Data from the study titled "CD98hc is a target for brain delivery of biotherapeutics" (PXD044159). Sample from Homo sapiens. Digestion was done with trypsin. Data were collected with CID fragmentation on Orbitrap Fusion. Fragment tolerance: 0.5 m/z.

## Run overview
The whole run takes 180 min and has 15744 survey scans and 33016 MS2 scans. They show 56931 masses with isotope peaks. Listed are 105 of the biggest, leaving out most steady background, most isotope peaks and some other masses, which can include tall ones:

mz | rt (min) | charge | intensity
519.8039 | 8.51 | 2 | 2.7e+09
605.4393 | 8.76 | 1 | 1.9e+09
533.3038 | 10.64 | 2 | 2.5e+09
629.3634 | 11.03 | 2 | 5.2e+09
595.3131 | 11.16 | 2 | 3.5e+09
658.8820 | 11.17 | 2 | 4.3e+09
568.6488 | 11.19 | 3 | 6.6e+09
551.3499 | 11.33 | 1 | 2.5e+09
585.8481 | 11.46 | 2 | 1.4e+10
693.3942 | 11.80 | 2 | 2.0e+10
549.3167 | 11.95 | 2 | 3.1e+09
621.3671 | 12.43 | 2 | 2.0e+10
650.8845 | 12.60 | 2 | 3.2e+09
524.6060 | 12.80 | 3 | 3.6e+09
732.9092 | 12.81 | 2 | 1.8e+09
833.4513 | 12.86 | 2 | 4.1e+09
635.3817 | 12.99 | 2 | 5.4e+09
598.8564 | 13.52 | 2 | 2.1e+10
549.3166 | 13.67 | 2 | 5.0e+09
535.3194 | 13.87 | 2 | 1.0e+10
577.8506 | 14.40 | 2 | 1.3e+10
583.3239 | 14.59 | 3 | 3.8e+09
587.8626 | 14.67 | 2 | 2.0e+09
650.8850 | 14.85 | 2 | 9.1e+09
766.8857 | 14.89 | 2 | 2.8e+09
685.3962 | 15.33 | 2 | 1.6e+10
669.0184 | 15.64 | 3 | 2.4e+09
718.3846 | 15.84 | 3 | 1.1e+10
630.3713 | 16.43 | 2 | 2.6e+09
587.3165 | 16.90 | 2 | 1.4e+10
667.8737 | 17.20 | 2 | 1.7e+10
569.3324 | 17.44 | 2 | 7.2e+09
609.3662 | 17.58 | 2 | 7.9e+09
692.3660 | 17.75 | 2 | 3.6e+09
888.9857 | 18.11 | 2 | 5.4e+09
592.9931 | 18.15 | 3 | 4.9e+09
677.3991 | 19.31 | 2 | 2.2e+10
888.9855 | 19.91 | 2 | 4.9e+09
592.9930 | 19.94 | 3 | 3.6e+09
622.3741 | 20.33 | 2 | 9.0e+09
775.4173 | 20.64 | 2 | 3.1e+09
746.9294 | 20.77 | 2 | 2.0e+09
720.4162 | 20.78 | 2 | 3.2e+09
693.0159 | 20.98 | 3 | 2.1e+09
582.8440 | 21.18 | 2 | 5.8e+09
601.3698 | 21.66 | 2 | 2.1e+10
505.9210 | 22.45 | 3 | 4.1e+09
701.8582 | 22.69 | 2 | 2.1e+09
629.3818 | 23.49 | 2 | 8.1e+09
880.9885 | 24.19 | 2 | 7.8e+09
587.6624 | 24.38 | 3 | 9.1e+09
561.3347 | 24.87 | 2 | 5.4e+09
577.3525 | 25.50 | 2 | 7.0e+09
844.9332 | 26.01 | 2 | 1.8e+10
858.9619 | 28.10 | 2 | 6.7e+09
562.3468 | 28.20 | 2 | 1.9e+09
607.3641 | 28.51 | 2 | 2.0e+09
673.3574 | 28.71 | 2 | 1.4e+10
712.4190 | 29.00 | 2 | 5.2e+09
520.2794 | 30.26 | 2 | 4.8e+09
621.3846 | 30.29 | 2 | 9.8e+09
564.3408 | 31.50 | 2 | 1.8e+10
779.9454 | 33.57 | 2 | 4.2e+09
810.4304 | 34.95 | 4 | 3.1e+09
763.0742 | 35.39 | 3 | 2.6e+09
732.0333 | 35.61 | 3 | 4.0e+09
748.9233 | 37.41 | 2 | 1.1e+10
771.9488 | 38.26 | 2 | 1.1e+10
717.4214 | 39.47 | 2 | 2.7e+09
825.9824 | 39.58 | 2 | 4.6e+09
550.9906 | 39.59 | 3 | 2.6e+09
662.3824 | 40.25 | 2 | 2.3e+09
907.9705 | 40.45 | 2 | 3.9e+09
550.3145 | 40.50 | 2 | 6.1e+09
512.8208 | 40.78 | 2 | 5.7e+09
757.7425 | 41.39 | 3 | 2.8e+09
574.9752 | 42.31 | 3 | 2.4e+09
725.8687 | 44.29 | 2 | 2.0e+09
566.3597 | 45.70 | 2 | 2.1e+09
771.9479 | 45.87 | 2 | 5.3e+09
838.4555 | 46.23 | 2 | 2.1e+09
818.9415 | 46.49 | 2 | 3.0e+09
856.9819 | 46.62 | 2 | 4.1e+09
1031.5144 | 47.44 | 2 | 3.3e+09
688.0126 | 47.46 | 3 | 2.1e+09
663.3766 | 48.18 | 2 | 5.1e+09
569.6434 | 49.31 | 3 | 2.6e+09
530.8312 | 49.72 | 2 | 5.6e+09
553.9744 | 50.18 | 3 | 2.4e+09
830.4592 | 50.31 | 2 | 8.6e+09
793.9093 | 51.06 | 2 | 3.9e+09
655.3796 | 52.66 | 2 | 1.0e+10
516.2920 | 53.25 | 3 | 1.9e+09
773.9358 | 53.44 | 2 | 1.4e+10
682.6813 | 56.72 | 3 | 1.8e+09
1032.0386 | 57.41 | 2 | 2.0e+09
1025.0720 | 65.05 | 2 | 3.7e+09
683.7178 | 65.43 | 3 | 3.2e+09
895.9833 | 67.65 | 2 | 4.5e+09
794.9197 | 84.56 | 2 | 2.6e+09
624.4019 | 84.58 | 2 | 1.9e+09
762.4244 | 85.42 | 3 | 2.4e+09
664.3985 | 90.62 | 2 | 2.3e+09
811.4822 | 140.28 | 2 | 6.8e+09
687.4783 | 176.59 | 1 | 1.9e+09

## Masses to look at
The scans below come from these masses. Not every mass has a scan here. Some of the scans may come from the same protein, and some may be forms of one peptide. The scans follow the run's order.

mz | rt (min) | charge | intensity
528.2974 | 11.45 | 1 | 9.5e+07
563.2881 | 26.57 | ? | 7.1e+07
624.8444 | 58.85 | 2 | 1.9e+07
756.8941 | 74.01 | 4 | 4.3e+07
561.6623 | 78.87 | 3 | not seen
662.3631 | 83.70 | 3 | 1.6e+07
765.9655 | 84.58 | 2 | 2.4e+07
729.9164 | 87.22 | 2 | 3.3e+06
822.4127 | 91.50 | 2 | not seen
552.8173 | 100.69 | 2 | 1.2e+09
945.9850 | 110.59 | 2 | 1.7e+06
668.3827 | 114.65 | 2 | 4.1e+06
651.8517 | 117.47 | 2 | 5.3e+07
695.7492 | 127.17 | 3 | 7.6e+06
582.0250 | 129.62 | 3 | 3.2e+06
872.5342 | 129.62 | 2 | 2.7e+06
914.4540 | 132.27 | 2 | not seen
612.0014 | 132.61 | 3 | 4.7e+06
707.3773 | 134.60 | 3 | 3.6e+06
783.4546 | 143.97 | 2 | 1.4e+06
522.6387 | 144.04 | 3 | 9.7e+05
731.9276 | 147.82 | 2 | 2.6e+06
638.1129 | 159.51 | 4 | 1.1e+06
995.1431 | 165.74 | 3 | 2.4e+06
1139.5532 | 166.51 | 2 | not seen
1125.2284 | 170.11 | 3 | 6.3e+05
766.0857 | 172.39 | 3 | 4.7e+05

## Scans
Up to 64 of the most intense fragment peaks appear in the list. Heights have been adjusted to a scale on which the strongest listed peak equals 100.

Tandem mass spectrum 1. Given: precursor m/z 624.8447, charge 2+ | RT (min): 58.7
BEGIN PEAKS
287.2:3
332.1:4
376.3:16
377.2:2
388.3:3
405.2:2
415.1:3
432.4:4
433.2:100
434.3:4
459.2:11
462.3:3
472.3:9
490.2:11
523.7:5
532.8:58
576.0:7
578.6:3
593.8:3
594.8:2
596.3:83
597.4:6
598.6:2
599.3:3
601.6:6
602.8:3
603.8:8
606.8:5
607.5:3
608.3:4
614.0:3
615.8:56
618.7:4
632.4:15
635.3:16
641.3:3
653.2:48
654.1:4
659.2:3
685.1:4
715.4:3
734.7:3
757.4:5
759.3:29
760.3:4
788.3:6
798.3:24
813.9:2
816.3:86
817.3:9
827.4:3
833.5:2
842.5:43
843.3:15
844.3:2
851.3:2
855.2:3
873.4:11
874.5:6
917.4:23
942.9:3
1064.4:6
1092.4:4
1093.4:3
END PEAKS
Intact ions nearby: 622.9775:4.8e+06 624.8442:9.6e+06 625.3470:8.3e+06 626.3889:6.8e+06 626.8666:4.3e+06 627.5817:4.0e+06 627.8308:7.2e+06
Peak annotations: y1 (376.3); y2 (433.2); y3 (596.3); y4 (759.3); y5 (816.3); y6 (917.4); y6++ (459.2); y7++ (532.8); b3 (332.1); b5 (490.2); b6 (653.2); b8 (873.4); b5-H2O (472.3); b6-H2O (635.3); b7-H2O (798.3); a4 (405.2); a7 (788.3); parent-H2O++ (615.8); y1 iso1 (377.2); y2 iso1 (434.3); y3 iso1 (597.4); b6 iso1 (654.1); y4 iso1 (760.3); y5 iso1 (817.3); b8 iso1 (874.5)
Best candidate: AIFTGYYGK[+229.1629] (confidence 0.99)
Protein: 2',3'-cyclic-nucleotide 3'-phosphodiesterase (CNP, P09543)

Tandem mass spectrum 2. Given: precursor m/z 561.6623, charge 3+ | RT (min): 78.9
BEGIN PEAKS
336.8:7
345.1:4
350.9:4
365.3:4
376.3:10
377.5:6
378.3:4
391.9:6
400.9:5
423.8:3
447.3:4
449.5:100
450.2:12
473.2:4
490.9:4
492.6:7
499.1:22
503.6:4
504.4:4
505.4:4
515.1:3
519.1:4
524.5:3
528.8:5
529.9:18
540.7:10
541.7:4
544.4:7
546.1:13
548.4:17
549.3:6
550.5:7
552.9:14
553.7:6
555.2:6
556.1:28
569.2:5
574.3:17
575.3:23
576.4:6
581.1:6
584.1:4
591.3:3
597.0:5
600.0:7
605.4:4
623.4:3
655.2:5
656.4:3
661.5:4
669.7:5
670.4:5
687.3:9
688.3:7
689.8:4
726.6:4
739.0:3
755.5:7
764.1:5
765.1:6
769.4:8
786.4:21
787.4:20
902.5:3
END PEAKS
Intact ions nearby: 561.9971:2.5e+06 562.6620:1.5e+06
Peak annotations: y3 (345.1); y4 (473.2); y5 (574.3); y6 (687.3); y7 (786.4); b6++ (449.5); b7++ (499.1); y7-NH3 (769.4)
Best candidate: [+229.1629]-REAPVDVLTQIGR (confidence 0.99)
Protein: Voltage-gated monoatomic cation channel TMEM109 (TMEM109, Q9BVC6)

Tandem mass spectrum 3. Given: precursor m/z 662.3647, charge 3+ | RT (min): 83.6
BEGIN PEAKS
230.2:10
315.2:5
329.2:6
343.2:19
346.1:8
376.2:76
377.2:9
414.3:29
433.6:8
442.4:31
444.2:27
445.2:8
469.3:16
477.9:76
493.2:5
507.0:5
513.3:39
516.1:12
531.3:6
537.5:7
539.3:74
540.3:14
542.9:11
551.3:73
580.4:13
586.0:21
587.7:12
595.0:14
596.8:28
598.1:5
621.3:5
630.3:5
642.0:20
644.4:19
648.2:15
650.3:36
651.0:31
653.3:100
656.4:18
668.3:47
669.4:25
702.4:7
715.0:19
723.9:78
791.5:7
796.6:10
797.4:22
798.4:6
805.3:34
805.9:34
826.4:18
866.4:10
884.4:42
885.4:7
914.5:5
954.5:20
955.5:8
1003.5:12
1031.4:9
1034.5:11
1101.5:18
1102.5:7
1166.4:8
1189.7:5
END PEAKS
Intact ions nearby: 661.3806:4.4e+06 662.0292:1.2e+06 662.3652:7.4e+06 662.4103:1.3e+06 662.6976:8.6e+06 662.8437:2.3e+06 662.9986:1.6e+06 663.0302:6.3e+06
Peak annotations: y1 (376.2); y2 (539.3); y3 (668.3); y4 (797.4); y5 (884.4); y6 (1031.4); y6++ (516.1); b1 (343.2); b2 (444.2); b6 (826.4); b6++ (414.3); b7++ (442.4); b8 (954.5); b8++ (477.9); b9 (1101.5); b9++ (551.3); b10++ (595.0); b12++ (723.9); b13++ (805.3); b10-H2O++ (586.0); b12-H2O++ (715.0); a1 (315.2); a3 (513.3); y8++ or b4-H2O (580.4); y5-H2O or b7-NH3 (866.4); parent-H2O+++ (656.4); y1 iso1 (377.2); b2 iso1 (445.2); y2 iso1 (540.3); y4 iso1 (798.4); y5 iso1 (885.4); b8 iso1 (955.5)
Best candidate: [+229.1629]-ITPGAR[+0.9840]GAFSEEYK[+229.1629] (confidence 0.90)
Protein: 2',3'-cyclic-nucleotide 3'-phosphodiesterase (CNP, P09543)

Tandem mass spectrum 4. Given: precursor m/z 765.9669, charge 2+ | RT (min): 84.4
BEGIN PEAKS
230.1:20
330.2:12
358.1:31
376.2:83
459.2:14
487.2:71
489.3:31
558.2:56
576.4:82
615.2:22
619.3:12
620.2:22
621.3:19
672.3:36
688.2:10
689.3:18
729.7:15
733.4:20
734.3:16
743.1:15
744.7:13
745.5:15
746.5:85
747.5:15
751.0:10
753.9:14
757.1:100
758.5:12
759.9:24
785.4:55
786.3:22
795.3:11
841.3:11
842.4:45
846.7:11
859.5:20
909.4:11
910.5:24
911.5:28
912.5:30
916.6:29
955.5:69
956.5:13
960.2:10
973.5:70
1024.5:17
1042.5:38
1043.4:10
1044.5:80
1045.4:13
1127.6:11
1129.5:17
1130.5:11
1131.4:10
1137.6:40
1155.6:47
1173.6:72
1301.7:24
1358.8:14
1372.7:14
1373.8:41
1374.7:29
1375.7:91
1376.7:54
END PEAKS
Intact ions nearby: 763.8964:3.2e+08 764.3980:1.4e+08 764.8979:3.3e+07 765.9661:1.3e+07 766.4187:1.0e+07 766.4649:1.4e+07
Peak annotations: y1 (376.2); y2 (489.3); y3 (576.4); y4 (689.3); y5 (746.5); y6 (859.5); y7 (916.6); y8 (973.5); y9 (1044.5); y10 (1173.6); b1 (358.1); b2 (487.2); b3 (558.2); b4 (615.2); b5 (672.3); b6 (785.4); b7 (842.4); b8 (955.5); b9 (1042.5); b10 (1155.6); b9-H2O (1024.5); b10-H2O (1137.6); a1 (330.2); a2 (459.2); a10 (1127.6); parent-H2O++ (757.1); y5 iso1 (747.5); b6 iso1 (786.3); b9 iso1 (1043.4); y9 iso1 (1045.4)
Best candidate: [+229.1629]-QEAGGLGISIK[+229.1629] (confidence 0.99)
Protein: Beta-2-syntrophin (SNTB2, Q13425)

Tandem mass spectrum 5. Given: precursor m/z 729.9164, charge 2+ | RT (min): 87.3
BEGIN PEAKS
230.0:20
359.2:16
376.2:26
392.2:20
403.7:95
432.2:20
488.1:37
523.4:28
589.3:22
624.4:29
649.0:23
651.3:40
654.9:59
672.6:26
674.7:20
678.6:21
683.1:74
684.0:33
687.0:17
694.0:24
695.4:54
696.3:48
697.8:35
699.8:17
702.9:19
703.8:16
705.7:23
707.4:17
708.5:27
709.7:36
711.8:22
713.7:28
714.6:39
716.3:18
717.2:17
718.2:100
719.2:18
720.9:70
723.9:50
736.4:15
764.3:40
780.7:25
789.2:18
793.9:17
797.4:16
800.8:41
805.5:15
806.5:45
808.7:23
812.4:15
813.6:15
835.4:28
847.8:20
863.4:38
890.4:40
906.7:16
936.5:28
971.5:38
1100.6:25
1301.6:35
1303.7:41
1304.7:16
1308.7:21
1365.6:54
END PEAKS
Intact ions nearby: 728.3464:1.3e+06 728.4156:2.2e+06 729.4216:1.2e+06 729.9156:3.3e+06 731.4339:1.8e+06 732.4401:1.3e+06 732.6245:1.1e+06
Peak annotations: y1 (376.2); y2 (523.4); y3 (624.4); y4 (695.4); y6 (971.5); y7 (1100.6); b1 (359.2); b2 (488.1); b3 (651.3); b4 (764.3); b5 (835.4); b6 (936.5); a4 (736.4); parent-H2O++ (720.9)
Best candidate: [+229.1629]-EEYIATFK[+229.1629] (confidence 0.99)
Protein: Neurexin-1 (NRXN1, Q9ULB1)

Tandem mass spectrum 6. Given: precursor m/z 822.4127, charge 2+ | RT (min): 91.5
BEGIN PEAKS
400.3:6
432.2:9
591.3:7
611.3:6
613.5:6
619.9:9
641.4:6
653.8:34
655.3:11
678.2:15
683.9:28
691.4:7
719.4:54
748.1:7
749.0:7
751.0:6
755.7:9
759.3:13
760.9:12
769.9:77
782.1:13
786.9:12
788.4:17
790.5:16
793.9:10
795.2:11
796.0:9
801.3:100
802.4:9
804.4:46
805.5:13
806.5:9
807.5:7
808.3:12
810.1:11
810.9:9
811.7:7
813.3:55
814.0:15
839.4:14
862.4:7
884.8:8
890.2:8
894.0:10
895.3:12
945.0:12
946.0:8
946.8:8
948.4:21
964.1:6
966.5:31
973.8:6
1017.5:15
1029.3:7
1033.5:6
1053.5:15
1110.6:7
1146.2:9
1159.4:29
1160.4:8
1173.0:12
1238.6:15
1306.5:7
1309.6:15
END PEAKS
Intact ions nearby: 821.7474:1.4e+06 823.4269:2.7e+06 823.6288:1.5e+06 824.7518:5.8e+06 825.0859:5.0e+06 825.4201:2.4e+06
Peak annotations: y8 (591.3); y9 (678.2); y11 (862.4); y13 (1033.5); b3 (611.3); b6 (895.3); b7 (966.5); b8 (1053.5); b9 (1110.6); b11 (1238.6); b12 (1309.6); b7-H2O (948.4); parent-H2O++ (813.3)
Best candidate: [+229.1629]-YFAGNLASGGAAGATS (confidence 0.99)
Protein: ADP/ATP translocase 3 (SLC25A6, P12236) (or a close relative)

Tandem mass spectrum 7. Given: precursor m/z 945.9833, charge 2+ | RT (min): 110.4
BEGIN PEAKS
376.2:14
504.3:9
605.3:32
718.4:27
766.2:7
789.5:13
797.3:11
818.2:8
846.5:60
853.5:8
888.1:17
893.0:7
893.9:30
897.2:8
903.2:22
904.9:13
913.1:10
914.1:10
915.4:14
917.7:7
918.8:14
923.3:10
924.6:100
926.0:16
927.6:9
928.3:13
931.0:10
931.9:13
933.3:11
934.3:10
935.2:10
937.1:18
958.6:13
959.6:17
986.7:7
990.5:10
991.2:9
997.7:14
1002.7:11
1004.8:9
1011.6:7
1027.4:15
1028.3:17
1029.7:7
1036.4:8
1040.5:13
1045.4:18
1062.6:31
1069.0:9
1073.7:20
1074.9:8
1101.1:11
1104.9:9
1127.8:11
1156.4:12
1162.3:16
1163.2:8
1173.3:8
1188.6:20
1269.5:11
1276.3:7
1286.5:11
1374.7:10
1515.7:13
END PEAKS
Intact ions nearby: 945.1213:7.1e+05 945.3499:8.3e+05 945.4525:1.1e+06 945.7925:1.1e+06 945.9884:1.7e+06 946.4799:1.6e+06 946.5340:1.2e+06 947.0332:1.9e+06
Peak annotations: y1 (376.2); y2 (504.3); y3 (605.3); y4 (718.4); y5 (789.5); y6 (846.5); y7 (959.6); y8 (1073.7); y9 (1188.6); y10 (1374.7); b6 (818.2); b8 (1045.4); b10 (1173.3); b11 (1286.5); b13 (1515.7); b7-NH3 (915.4); b8-H2O (1027.4); b8-NH3 (1028.3); b10-NH3 (1156.4); b11-NH3 (1269.5); parent-H2O++ (937.1)
Best candidate: IC[+57.0215]DQWDNLGALTQK[+229.1629] (confidence 0.99)
Protein: Alpha-actinin-1 (ACTN1, P12814)

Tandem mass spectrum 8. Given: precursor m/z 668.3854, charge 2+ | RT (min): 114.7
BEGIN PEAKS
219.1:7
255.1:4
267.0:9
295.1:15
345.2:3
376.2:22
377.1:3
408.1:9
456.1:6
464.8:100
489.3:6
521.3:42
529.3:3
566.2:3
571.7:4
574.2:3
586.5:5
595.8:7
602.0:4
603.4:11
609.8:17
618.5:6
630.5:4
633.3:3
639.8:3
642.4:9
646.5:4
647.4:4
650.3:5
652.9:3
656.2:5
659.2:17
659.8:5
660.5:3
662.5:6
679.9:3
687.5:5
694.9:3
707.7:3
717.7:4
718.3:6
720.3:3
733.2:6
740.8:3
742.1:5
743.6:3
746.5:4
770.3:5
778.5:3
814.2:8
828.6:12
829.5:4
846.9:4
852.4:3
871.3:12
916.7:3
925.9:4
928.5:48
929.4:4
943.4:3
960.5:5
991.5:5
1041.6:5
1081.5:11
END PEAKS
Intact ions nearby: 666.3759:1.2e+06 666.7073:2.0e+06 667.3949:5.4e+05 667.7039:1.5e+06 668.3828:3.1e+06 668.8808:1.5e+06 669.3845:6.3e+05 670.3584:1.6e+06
Peak annotations: y1 (376.2); y2 (489.3); y3 (603.4); y4 (718.3); y6 (928.5); y6++ (464.8); y7 (1041.6); y7++ (521.3); b2 (295.1); b3 (408.1); b8 (960.5); b8-NH3 (943.4); a2 (267.0); parent-H2O++ (659.2); y1 iso1 (377.1); y6 iso1 (929.4)
Best candidate: YMLPLDNLK[+229.1629] (confidence 0.90)
Protein: Dynamin-2 (DNM2, P50570) (or a close relative)

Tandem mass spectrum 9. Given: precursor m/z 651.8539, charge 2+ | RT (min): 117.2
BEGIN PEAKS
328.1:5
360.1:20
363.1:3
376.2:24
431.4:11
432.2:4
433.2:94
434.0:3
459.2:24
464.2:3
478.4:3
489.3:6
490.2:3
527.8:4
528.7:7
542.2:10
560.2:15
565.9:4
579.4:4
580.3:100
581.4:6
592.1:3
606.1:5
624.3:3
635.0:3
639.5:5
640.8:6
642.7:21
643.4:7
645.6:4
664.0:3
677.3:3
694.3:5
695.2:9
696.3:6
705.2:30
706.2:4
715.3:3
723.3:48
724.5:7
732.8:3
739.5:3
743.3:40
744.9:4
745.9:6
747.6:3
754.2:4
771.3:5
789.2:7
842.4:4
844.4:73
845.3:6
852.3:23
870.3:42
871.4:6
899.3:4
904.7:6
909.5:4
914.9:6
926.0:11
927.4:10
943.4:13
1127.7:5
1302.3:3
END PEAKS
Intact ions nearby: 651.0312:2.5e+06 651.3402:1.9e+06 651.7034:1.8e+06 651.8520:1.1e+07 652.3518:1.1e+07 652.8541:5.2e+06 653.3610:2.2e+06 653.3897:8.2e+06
Peak annotations: y1 (376.2); y2 (433.2); y3 (580.3); y4 (743.3); y5 (844.4); y6 (943.4); y7++ (528.7); b3 (360.1); b4 (459.2); b5 (560.2); b6 (723.3); b7 (870.3); b8 (927.4); b5-H2O (542.2); b6-H2O (705.2); b7-H2O (852.3); a6 (695.2); parent-H2O++ (642.7); y2 iso1 (434.0); y3 iso1 (581.4); b6-H2O iso1 (706.2); b6 iso1 (724.5); y5 iso1 (845.3); b7 iso1 (871.4)
Best candidate: MDLVTYFGK[+229.1629] (confidence 0.99)
Protein: 2',3'-cyclic-nucleotide 3'-phosphodiesterase (CNP, P09543)

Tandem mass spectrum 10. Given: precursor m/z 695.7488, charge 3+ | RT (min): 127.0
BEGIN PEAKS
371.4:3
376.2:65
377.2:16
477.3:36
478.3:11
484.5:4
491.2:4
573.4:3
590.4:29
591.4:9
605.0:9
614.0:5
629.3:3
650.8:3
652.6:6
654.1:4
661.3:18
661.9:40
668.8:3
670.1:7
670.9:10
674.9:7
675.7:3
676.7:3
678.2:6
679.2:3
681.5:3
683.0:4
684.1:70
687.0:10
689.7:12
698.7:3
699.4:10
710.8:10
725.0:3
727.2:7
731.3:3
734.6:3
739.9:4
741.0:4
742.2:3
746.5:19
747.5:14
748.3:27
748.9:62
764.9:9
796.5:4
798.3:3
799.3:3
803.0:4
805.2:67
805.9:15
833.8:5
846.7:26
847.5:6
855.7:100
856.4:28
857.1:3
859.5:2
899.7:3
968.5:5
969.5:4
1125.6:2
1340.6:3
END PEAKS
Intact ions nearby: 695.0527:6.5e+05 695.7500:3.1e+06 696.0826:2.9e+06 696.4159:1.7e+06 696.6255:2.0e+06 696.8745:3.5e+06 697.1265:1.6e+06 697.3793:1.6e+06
Peak annotations: y1 (376.2); y2 (477.3); y3 (590.4); y5 (746.5); y6 (859.5); b6 (856.4); b8 (1125.6); b9++ (614.0); b12++ (748.9); b13++ (805.2); b14++ (855.7); b9-H2O++ (605.0); b10-H2O++ (661.3); b14-H2O++ (846.7); b11++ or y11-H2O++ (699.4); y13-NH3++ or y13-H2O++ (805.9); y1 iso1 (377.2); y2 iso1 (478.3); y3 iso1 (591.4)
Best candidate: [+229.1629]-EVDPQ[+0.9840]GLRTIGVITK[+229.1629] (confidence 0.75); alternatively [+229.1629]-EVDPQGLR[+0.9840]TIGVITK[+229.1629] (confidence 0.10)
Protein: Dynamin-2 (DNM2, P50570) (or a close relative), if the peptide is right

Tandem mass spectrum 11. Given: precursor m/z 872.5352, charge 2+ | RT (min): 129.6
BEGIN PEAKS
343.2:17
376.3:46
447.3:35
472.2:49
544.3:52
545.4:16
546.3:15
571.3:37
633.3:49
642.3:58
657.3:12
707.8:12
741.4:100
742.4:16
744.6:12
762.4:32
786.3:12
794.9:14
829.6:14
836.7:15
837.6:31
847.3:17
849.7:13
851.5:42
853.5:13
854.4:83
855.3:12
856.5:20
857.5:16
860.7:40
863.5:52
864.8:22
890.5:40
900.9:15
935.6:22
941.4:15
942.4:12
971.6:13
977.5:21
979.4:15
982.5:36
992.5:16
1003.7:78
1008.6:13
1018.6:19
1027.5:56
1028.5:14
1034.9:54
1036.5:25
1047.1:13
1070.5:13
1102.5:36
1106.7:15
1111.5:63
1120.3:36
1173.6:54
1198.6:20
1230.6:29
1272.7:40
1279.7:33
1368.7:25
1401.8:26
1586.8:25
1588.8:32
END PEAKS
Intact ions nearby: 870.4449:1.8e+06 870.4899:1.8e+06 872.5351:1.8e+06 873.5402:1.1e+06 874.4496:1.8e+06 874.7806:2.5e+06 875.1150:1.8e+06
Peak annotations: y1 (376.3); y2 (447.3); y4 (633.3); y5 (762.4); y6 (890.5); y7 (1003.7); y8 (1102.5); y9 (1173.6); y10 (1272.7); y11 (1401.8); b1 (343.2); b2 (472.2); b3 (571.3); b4 (642.3); b5 (741.4); b6 (854.4); b7 (982.5); b8 (1111.5); b9 (1198.6); b11 (1368.7); b10-H2O (1279.7); parent-H2O++ (863.5); b5 iso1 (742.4); b6 iso1 (855.3)
Best candidate: [+229.1629]-LEVAVLQESVAK[+229.1629] (confidence 0.99)
Protein: Proline dehydrogenase 1, mitochondrial (PRODH, O43272)

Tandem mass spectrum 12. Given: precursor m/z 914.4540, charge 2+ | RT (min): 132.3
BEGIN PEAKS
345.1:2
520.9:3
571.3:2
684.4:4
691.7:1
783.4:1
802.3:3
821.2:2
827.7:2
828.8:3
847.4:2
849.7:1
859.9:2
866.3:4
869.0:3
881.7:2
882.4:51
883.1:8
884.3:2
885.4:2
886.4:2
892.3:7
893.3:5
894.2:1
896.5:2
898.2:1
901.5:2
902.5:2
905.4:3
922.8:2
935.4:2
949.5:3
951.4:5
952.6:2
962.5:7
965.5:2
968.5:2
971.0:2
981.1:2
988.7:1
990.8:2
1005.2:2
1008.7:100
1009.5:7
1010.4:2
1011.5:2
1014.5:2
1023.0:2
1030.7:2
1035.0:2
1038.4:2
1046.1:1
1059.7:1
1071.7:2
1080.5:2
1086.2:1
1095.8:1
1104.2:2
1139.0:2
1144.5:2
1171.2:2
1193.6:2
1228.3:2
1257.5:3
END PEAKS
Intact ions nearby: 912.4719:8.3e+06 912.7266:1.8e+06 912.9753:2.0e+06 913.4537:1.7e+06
Peak annotations: y6 (866.3); y9 (1257.5); b3 (571.3); b4 (684.4); b5 (847.4); b6 (962.5); parent-H2O++ (905.4)
Best candidate: [+229.1629]-DLLLYDC[+57.0215]M[+15.9949]PWTR (confidence 0.90)
Protein: Beta-2-syntrophin (SNTB2, Q13425)

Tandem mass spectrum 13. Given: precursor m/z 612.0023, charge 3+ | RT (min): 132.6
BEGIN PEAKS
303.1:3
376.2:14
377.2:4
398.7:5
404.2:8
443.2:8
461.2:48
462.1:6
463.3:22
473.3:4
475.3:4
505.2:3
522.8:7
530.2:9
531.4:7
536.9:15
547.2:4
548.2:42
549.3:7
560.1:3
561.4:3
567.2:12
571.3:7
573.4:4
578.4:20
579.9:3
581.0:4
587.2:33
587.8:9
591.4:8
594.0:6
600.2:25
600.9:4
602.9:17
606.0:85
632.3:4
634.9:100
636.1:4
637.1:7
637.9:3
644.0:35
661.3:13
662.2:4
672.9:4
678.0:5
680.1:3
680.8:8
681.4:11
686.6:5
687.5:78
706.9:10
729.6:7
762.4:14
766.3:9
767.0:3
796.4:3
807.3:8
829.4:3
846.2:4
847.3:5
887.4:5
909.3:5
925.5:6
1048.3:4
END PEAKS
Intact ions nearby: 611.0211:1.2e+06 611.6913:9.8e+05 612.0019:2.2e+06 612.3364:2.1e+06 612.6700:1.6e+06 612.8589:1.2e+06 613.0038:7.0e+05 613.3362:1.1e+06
Peak annotations: y2 (303.1); y3 (404.2); y4 (461.2); y5 (548.2); y6 (661.3); y7 (762.4); y11++ (632.3); b3 (571.3); b5 (796.4); b6 (925.5); b6++ (463.3); b7++ (536.9); b8++ (587.2); b9++ (644.0); b10++ (687.5); b12++ (766.3); y4-H2O (443.2); y5-H2O (530.2); b8-H2O++ (578.4); b9-H2O++ (634.9); b11-H2O++ (706.9); parent-H2O+++ (606.0); y4 iso1 (462.1); y5 iso1 (549.3); y6 iso1 (662.2)
Best candidate: [+229.1629]-LLDPQEFTLSGTQR (confidence 0.99)
Protein: Tenascin (TNC, P24821)

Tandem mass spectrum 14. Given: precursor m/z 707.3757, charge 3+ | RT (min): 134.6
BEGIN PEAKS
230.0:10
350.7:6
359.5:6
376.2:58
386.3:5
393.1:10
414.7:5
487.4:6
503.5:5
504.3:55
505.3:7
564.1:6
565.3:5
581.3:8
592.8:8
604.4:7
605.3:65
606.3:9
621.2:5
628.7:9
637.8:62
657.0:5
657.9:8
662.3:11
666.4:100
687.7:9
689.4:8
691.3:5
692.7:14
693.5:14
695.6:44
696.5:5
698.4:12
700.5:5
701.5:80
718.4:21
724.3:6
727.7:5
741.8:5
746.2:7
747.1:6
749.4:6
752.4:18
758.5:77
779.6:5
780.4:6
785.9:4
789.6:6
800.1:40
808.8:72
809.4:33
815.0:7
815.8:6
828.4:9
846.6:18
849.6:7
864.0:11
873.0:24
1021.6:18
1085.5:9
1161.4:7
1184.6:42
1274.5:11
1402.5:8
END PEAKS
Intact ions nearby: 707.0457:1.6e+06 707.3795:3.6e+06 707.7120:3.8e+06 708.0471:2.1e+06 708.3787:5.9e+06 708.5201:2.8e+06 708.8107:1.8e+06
Compared with scan 7, this peptide measures about 229.15 Da heavier. The peaks in common include scan 7's y1, y2, y3, y4 and y6. Moved by the same mass: scan 7's b8 to 1274.5, b10 to 1402.5.
Peak annotations: y1 (376.2); y2 (504.3); y3 (605.3); y4 (718.4); y6 (846.6); y10++ (687.7); b4 (746.2); b7 (1161.4); b7++ (581.3); b8 (1274.5); b8++ (637.8); b9++ (666.4); b10 (1402.5); b11++ (758.5); b12++ (808.8); b13++ (873.0); y4-H2O (700.5); y6-H2O (828.4); b8-H2O++ (628.7); b10-H2O++ (692.7); b11-H2O++ (749.4); b12-H2O++ (800.1); b13-H2O++ (864.0); parent-H2O+++ (701.5); y2 iso1 (505.3); y3 iso1 (606.3)
Best candidate: [+229.1629]-IC[+57.0215]DQWDNLGALTQK[+229.1629] (confidence 0.99)
Protein: Alpha-actinin-1 (ACTN1, P12814)

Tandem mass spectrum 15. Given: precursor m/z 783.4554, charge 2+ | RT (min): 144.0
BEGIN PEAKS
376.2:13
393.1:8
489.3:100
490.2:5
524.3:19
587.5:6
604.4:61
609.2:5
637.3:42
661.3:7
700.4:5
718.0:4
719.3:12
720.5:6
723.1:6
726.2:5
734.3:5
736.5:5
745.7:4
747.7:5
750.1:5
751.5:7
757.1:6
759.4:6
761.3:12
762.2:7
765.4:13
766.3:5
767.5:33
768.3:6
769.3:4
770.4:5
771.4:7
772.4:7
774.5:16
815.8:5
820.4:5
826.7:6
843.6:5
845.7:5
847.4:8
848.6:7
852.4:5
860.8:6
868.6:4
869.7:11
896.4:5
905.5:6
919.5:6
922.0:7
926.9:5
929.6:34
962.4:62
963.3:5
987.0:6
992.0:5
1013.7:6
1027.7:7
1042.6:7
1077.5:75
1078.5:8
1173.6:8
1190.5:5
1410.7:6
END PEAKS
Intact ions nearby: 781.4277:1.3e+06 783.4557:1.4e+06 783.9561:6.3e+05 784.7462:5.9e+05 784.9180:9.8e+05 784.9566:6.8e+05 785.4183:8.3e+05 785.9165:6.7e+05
Compared with scan 8, the neutral mass is about 230.14 Da heavier. The peaks in common include scan 8's y1 and y2. Moved by the same mass: scan 8's b8 to 1190.5.
Peak annotations: y1 (376.2); y2 (489.3); y3 (604.4); y4 (719.3); y6 (929.6); y7 (1042.6); y8 (1173.6); b1 (393.1); b2 (524.3); b3 (637.3); b4 (734.3); b5 (847.4); b6 (962.4); b7 (1077.5); b8 (1190.5); parent-H2O++ (774.5); y2 iso1 (490.2); b6 iso1 (963.3); b7 iso1 (1078.5)
Best candidate: [+229.1629]-YMLPLDN[+0.9840]LK[+229.1629] (confidence 0.99)
Protein: Dynamin-2 (DNM2, P50570) (or a close relative)

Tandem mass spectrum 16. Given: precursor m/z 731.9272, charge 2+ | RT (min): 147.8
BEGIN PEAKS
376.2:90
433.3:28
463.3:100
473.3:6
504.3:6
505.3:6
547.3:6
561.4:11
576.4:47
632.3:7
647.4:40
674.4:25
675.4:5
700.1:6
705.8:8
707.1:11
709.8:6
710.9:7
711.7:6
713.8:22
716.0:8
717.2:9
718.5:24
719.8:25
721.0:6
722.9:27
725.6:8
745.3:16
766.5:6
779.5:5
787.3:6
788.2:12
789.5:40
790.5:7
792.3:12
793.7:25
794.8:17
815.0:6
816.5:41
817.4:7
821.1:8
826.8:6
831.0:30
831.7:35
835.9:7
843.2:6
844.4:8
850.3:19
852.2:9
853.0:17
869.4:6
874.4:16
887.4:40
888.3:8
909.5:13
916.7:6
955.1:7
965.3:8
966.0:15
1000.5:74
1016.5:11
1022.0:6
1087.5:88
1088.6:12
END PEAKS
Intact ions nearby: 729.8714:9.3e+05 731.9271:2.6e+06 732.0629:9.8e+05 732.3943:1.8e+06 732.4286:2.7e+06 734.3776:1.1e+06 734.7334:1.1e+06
Peak annotations: y1 (376.2); y2 (463.3); y3 (576.4); y4 (647.4); y5 (718.5); y6 (789.5); y9 (1016.5); b5 (504.3); b6 (561.4); b7 (674.4); b8 (745.3); b9 (816.5); b10 (887.4); b11 (1000.5); b10-H2O (869.4); b12 or y10 (1087.5); parent-H2O++ (722.9); b7 iso1 (675.4); y6 iso1 (790.5); b9 iso1 (817.4); b10 iso1 (888.3)
Best candidate: DFLAGGIAAAISK[+229.1629] (confidence 0.99)
Protein: ADP/ATP translocase 3 (SLC25A6, P12236)

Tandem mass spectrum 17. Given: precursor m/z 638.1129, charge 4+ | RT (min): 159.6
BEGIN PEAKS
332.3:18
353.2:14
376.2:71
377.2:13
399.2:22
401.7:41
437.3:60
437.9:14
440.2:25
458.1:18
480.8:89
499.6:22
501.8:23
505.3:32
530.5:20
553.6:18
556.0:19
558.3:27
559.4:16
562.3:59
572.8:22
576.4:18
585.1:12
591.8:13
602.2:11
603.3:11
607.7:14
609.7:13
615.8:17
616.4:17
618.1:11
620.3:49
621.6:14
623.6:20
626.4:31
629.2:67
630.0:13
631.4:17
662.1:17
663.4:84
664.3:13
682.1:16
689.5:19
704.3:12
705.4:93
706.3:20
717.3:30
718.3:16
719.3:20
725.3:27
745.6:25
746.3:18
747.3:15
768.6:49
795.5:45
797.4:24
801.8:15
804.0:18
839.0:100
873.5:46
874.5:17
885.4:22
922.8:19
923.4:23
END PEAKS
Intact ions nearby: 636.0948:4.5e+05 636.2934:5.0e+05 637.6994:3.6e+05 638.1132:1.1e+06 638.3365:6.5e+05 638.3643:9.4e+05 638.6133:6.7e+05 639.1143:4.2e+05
Peak annotations: y1 (376.2); y2 (505.3); y3 (562.3); y4 (663.4); y7++ (480.8); b2 (440.2); b5 (705.4); b10++ (607.7); b11++ (689.5); b13++ (795.5); b4-H2O (616.4); y6++ or b7++ (437.3); y13++ or b14++ (839.0); y6 or b7 (873.5); y1 iso1 (377.2); y4 iso1 (664.3); b5 iso1 (706.3)
Best candidate: [+229.1629]-PLPPAPAPDEYLVSPITGEK[+229.1629] (confidence 0.99)
Protein: Splicing factor 3A subunit 1 (SF3A1, Q15459)

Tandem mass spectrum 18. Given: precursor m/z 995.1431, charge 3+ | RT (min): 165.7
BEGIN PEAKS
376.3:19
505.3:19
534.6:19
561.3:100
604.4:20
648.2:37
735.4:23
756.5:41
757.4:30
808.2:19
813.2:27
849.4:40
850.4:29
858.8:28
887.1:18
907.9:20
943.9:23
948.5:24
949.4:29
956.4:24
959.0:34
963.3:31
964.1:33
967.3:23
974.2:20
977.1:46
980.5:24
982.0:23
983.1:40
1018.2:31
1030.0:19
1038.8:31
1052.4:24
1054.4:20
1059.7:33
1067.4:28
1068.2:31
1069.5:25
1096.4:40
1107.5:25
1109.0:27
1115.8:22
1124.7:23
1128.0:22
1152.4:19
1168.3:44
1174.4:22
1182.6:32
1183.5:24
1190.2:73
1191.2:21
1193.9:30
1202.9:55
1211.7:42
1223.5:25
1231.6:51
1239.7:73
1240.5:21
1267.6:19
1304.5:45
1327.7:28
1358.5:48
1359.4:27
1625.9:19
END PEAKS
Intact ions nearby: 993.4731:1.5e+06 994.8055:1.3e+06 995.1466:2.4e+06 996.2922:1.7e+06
Peak annotations: y1 (376.3); y2 (505.3); y3 (604.4); y4 (735.4); y6 (949.4); y8 (1211.7); b8 (1107.5); b10 (1327.7); b14++ (858.8); b15++ (887.1); b17++ (1018.2); b18++ (1067.4); b22++ (1304.5); b14-H2O++ (849.4); y7 or y18++ (1096.4)
Best candidate: [+229.1629]-IM[+15.9949]QSSSEVGYDAMAGDFVN[+0.9840]MVEK[+229.1629] (confidence 0.40); alternatively [+229.1629]-IM[+15.9949]QSSSEVGYDAMAGDFVNMVEK[+229.1629] at M+1 (confidence 0.30)
Protein: 60 kDa heat shock protein, mitochondrial (HSPD1, P10809), if the peptide is right

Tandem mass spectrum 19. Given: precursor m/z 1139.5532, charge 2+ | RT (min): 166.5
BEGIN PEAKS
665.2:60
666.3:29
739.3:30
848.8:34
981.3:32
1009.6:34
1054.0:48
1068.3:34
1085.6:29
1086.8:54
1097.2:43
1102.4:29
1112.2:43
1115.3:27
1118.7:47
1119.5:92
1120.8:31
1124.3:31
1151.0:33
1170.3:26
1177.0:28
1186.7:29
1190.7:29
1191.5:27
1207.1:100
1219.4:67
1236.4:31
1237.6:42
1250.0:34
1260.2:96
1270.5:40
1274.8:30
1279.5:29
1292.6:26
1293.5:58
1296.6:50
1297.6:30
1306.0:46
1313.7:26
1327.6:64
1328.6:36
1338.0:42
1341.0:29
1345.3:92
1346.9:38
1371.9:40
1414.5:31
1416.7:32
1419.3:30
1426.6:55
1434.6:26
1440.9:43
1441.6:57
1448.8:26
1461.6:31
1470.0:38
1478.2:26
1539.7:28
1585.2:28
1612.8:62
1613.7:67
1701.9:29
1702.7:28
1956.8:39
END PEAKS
Peak annotations: y5 (665.2); y11 (1297.6); y12 (1426.6); y13 (1539.7); y14 (1702.7); b4 (739.3); b6 (981.3); b10 (1441.6); b12 (1613.7); b15 (1956.8); y11-H2O (1279.5); y5 iso1 (666.3)
Best candidate: [+229.1629]-MSQYLESMQ[+0.9840]IGDTIEFR (confidence 0.90)
Protein: NADH-cytochrome b5 reductase 3 (CYB5R3, P00387)

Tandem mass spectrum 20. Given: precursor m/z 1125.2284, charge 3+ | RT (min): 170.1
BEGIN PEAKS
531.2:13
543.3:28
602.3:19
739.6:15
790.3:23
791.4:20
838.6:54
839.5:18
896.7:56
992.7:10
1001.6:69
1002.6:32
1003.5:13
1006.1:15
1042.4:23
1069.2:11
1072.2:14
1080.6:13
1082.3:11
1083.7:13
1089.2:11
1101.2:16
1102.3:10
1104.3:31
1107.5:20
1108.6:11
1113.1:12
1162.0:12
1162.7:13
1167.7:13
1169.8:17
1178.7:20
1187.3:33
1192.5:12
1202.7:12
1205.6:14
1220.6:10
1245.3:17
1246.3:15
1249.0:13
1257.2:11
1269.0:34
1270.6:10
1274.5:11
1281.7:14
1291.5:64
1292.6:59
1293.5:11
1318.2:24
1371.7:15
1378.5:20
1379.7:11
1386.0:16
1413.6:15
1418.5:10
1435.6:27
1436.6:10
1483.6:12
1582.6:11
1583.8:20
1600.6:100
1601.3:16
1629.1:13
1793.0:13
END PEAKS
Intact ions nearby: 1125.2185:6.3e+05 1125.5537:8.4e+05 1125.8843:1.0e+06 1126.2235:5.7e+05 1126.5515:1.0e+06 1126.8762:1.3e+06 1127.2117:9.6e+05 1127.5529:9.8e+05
Peak annotations: y4 (531.2); y5 (602.3); y7 (790.3); y10 (1107.5); y12 (1291.5); y13 (1378.5); y14 (1435.6); y15 (1582.6); y22++ (1187.3); y23++ (1269.0); y24++ (1318.2); b3 (543.3); b5 (739.6); b6 (838.6); b7 (1001.6); b10 (1270.6); b11 (1371.7); b14++ (896.7); b21++ (1257.2); b28++ (1600.6); y12-NH3 (1274.5); b8-H2O (1080.6); b6 iso1 (839.5); b7 iso1 (1002.6); y10 iso1 (1108.6); y14 iso1 (1436.6)
Best candidate: [+229.1629]-LTVPVVYPDGTEQYFGSPSDMASTAENIR (confidence 0.90)
Protein: SEC14 domain and spectrin repeat-containing protein 1 (SESTD1, Q86VW0)

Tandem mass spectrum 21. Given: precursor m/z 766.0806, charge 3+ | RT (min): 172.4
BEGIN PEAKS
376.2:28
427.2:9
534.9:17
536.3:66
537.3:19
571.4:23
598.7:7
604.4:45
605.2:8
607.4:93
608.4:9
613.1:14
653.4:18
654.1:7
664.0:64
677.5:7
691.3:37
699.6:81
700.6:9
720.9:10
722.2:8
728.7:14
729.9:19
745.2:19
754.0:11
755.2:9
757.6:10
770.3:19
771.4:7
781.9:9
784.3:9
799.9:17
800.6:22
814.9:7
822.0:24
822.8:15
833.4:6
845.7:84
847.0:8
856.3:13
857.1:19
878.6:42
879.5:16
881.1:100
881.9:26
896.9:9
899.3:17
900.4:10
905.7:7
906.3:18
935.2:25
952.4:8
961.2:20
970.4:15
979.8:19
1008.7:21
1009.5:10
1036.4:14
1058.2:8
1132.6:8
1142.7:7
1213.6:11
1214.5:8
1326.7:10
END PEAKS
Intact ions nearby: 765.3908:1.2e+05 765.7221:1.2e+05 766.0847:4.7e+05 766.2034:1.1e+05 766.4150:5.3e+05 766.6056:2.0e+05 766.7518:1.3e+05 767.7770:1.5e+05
Peak annotations: y1 (376.2); y2 (536.3); y4 (770.3); y5 (899.3); y6 (970.4); y12++ (784.3); b9 (1142.7); b10 (1213.6); b11 (1326.7); b11++ (664.0); b12++ (699.6); b14++ (845.7); b15++ (881.1); b16++ (961.2); y3 or b10++ (607.4); y2 iso1 (537.3); y4 iso1 (771.4); b10 iso1 (1214.5)
Best candidate: [+229.1629]-LTGVEGNLEALAEYAC[+57.0215]K[+229.1629] (confidence 0.99)
Protein: Alpha-catulin (CTNNAL1, Q9UBT7)

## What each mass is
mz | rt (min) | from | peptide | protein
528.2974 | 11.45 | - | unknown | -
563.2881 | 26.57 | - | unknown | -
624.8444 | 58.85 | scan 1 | AIFTGYYGK[+229.1629] | CNP
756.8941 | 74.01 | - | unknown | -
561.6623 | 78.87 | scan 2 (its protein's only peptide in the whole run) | [+229.1629]-REAPVDVLTQIGR | TMEM109 (rests on one peptide)
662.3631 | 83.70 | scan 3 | [+229.1629]-ITPGAR[+0.9840]GAFSEEYK[+229.1629] | CNP
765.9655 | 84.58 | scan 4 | [+229.1629]-QEAGGLGISIK[+229.1629] | SNTB2
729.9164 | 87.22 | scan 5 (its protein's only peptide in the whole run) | [+229.1629]-EEYIATFK[+229.1629] | NRXN1 (rests on one peptide)
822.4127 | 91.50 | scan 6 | [+229.1629]-YFAGNLASGGAAGATS | SLC25A6 (or a close relative)
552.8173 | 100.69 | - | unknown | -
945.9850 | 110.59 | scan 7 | IC[+57.0215]DQWDNLGALTQK[+229.1629] | ACTN1
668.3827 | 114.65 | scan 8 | YMLPLDNLK[+229.1629] | DNM2 (or a close relative)
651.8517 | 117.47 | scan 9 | MDLVTYFGK[+229.1629] | CNP
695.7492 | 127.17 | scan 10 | [+229.1629]-EVDPQ[+0.9840]GLRTIGVITK[+229.1629] (uncertain) | DNM2 (or a close relative), if the peptide is right
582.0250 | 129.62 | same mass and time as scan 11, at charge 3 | [+229.1629]-LEVAVLQESVAK[+229.1629] | PRODH
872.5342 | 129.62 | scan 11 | [+229.1629]-LEVAVLQESVAK[+229.1629] | PRODH
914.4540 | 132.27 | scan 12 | [+229.1629]-DLLLYDC[+57.0215]M[+15.9949]PWTR | SNTB2
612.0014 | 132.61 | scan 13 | [+229.1629]-LLDPQEFTLSGTQR | TNC
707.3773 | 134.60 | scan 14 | [+229.1629]-IC[+57.0215]DQWDNLGALTQK[+229.1629] | ACTN1
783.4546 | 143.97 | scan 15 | [+229.1629]-YMLPLDN[+0.9840]LK[+229.1629] | DNM2 (or a close relative)
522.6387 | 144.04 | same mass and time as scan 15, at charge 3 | [+229.1629]-YMLPLDN[+0.9840]LK[+229.1629] | DNM2 (or a close relative)
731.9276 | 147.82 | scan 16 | DFLAGGIAAAISK[+229.1629] | SLC25A6
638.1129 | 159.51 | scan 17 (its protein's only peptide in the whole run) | [+229.1629]-PLPPAPAPDEYLVSPITGEK[+229.1629] | SF3A1 (rests on one peptide)
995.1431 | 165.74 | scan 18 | [+229.1629]-IM[+15.9949]QSSSEVGYDAMAGDFVN[+0.9840]MVEK[+229.1629] (only a guess) | HSPD1, if the peptide is right
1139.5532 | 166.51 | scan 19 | [+229.1629]-MSQYLESMQ[+0.9840]IGDTIEFR | CYB5R3
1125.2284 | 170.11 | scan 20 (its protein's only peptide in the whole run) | [+229.1629]-LTVPVVYPDGTEQYFGSPSDMASTAENIR | SESTD1 (rests on one peptide)
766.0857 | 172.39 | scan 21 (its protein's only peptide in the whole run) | [+229.1629]-LTGVEGNLEALAEYAC[+57.0215]K[+229.1629] | CTNNAL1 (rests on one peptide)

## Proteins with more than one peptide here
- Scans 1, 3 and 9: 3 peptides of 2',3'-cyclic-nucleotide 3'-phosphodiesterase (CNP, P09543). These scans cover residues 88-101, 236-244 and 392-400 of its 421 residues.
- Scans 4 and 12: 2 peptides of Beta-2-syntrophin (SNTB2, Q13425). These scans cover residues 121-131 and 356-367 of its 540 residues.
- Scans 6 and 16: 2 peptides of ADP/ATP translocase 3 (SLC25A6, P12236). These scans cover residues 11-23 and 112-127 of its 298 residues. 1 of the peptides could also come from a close relative.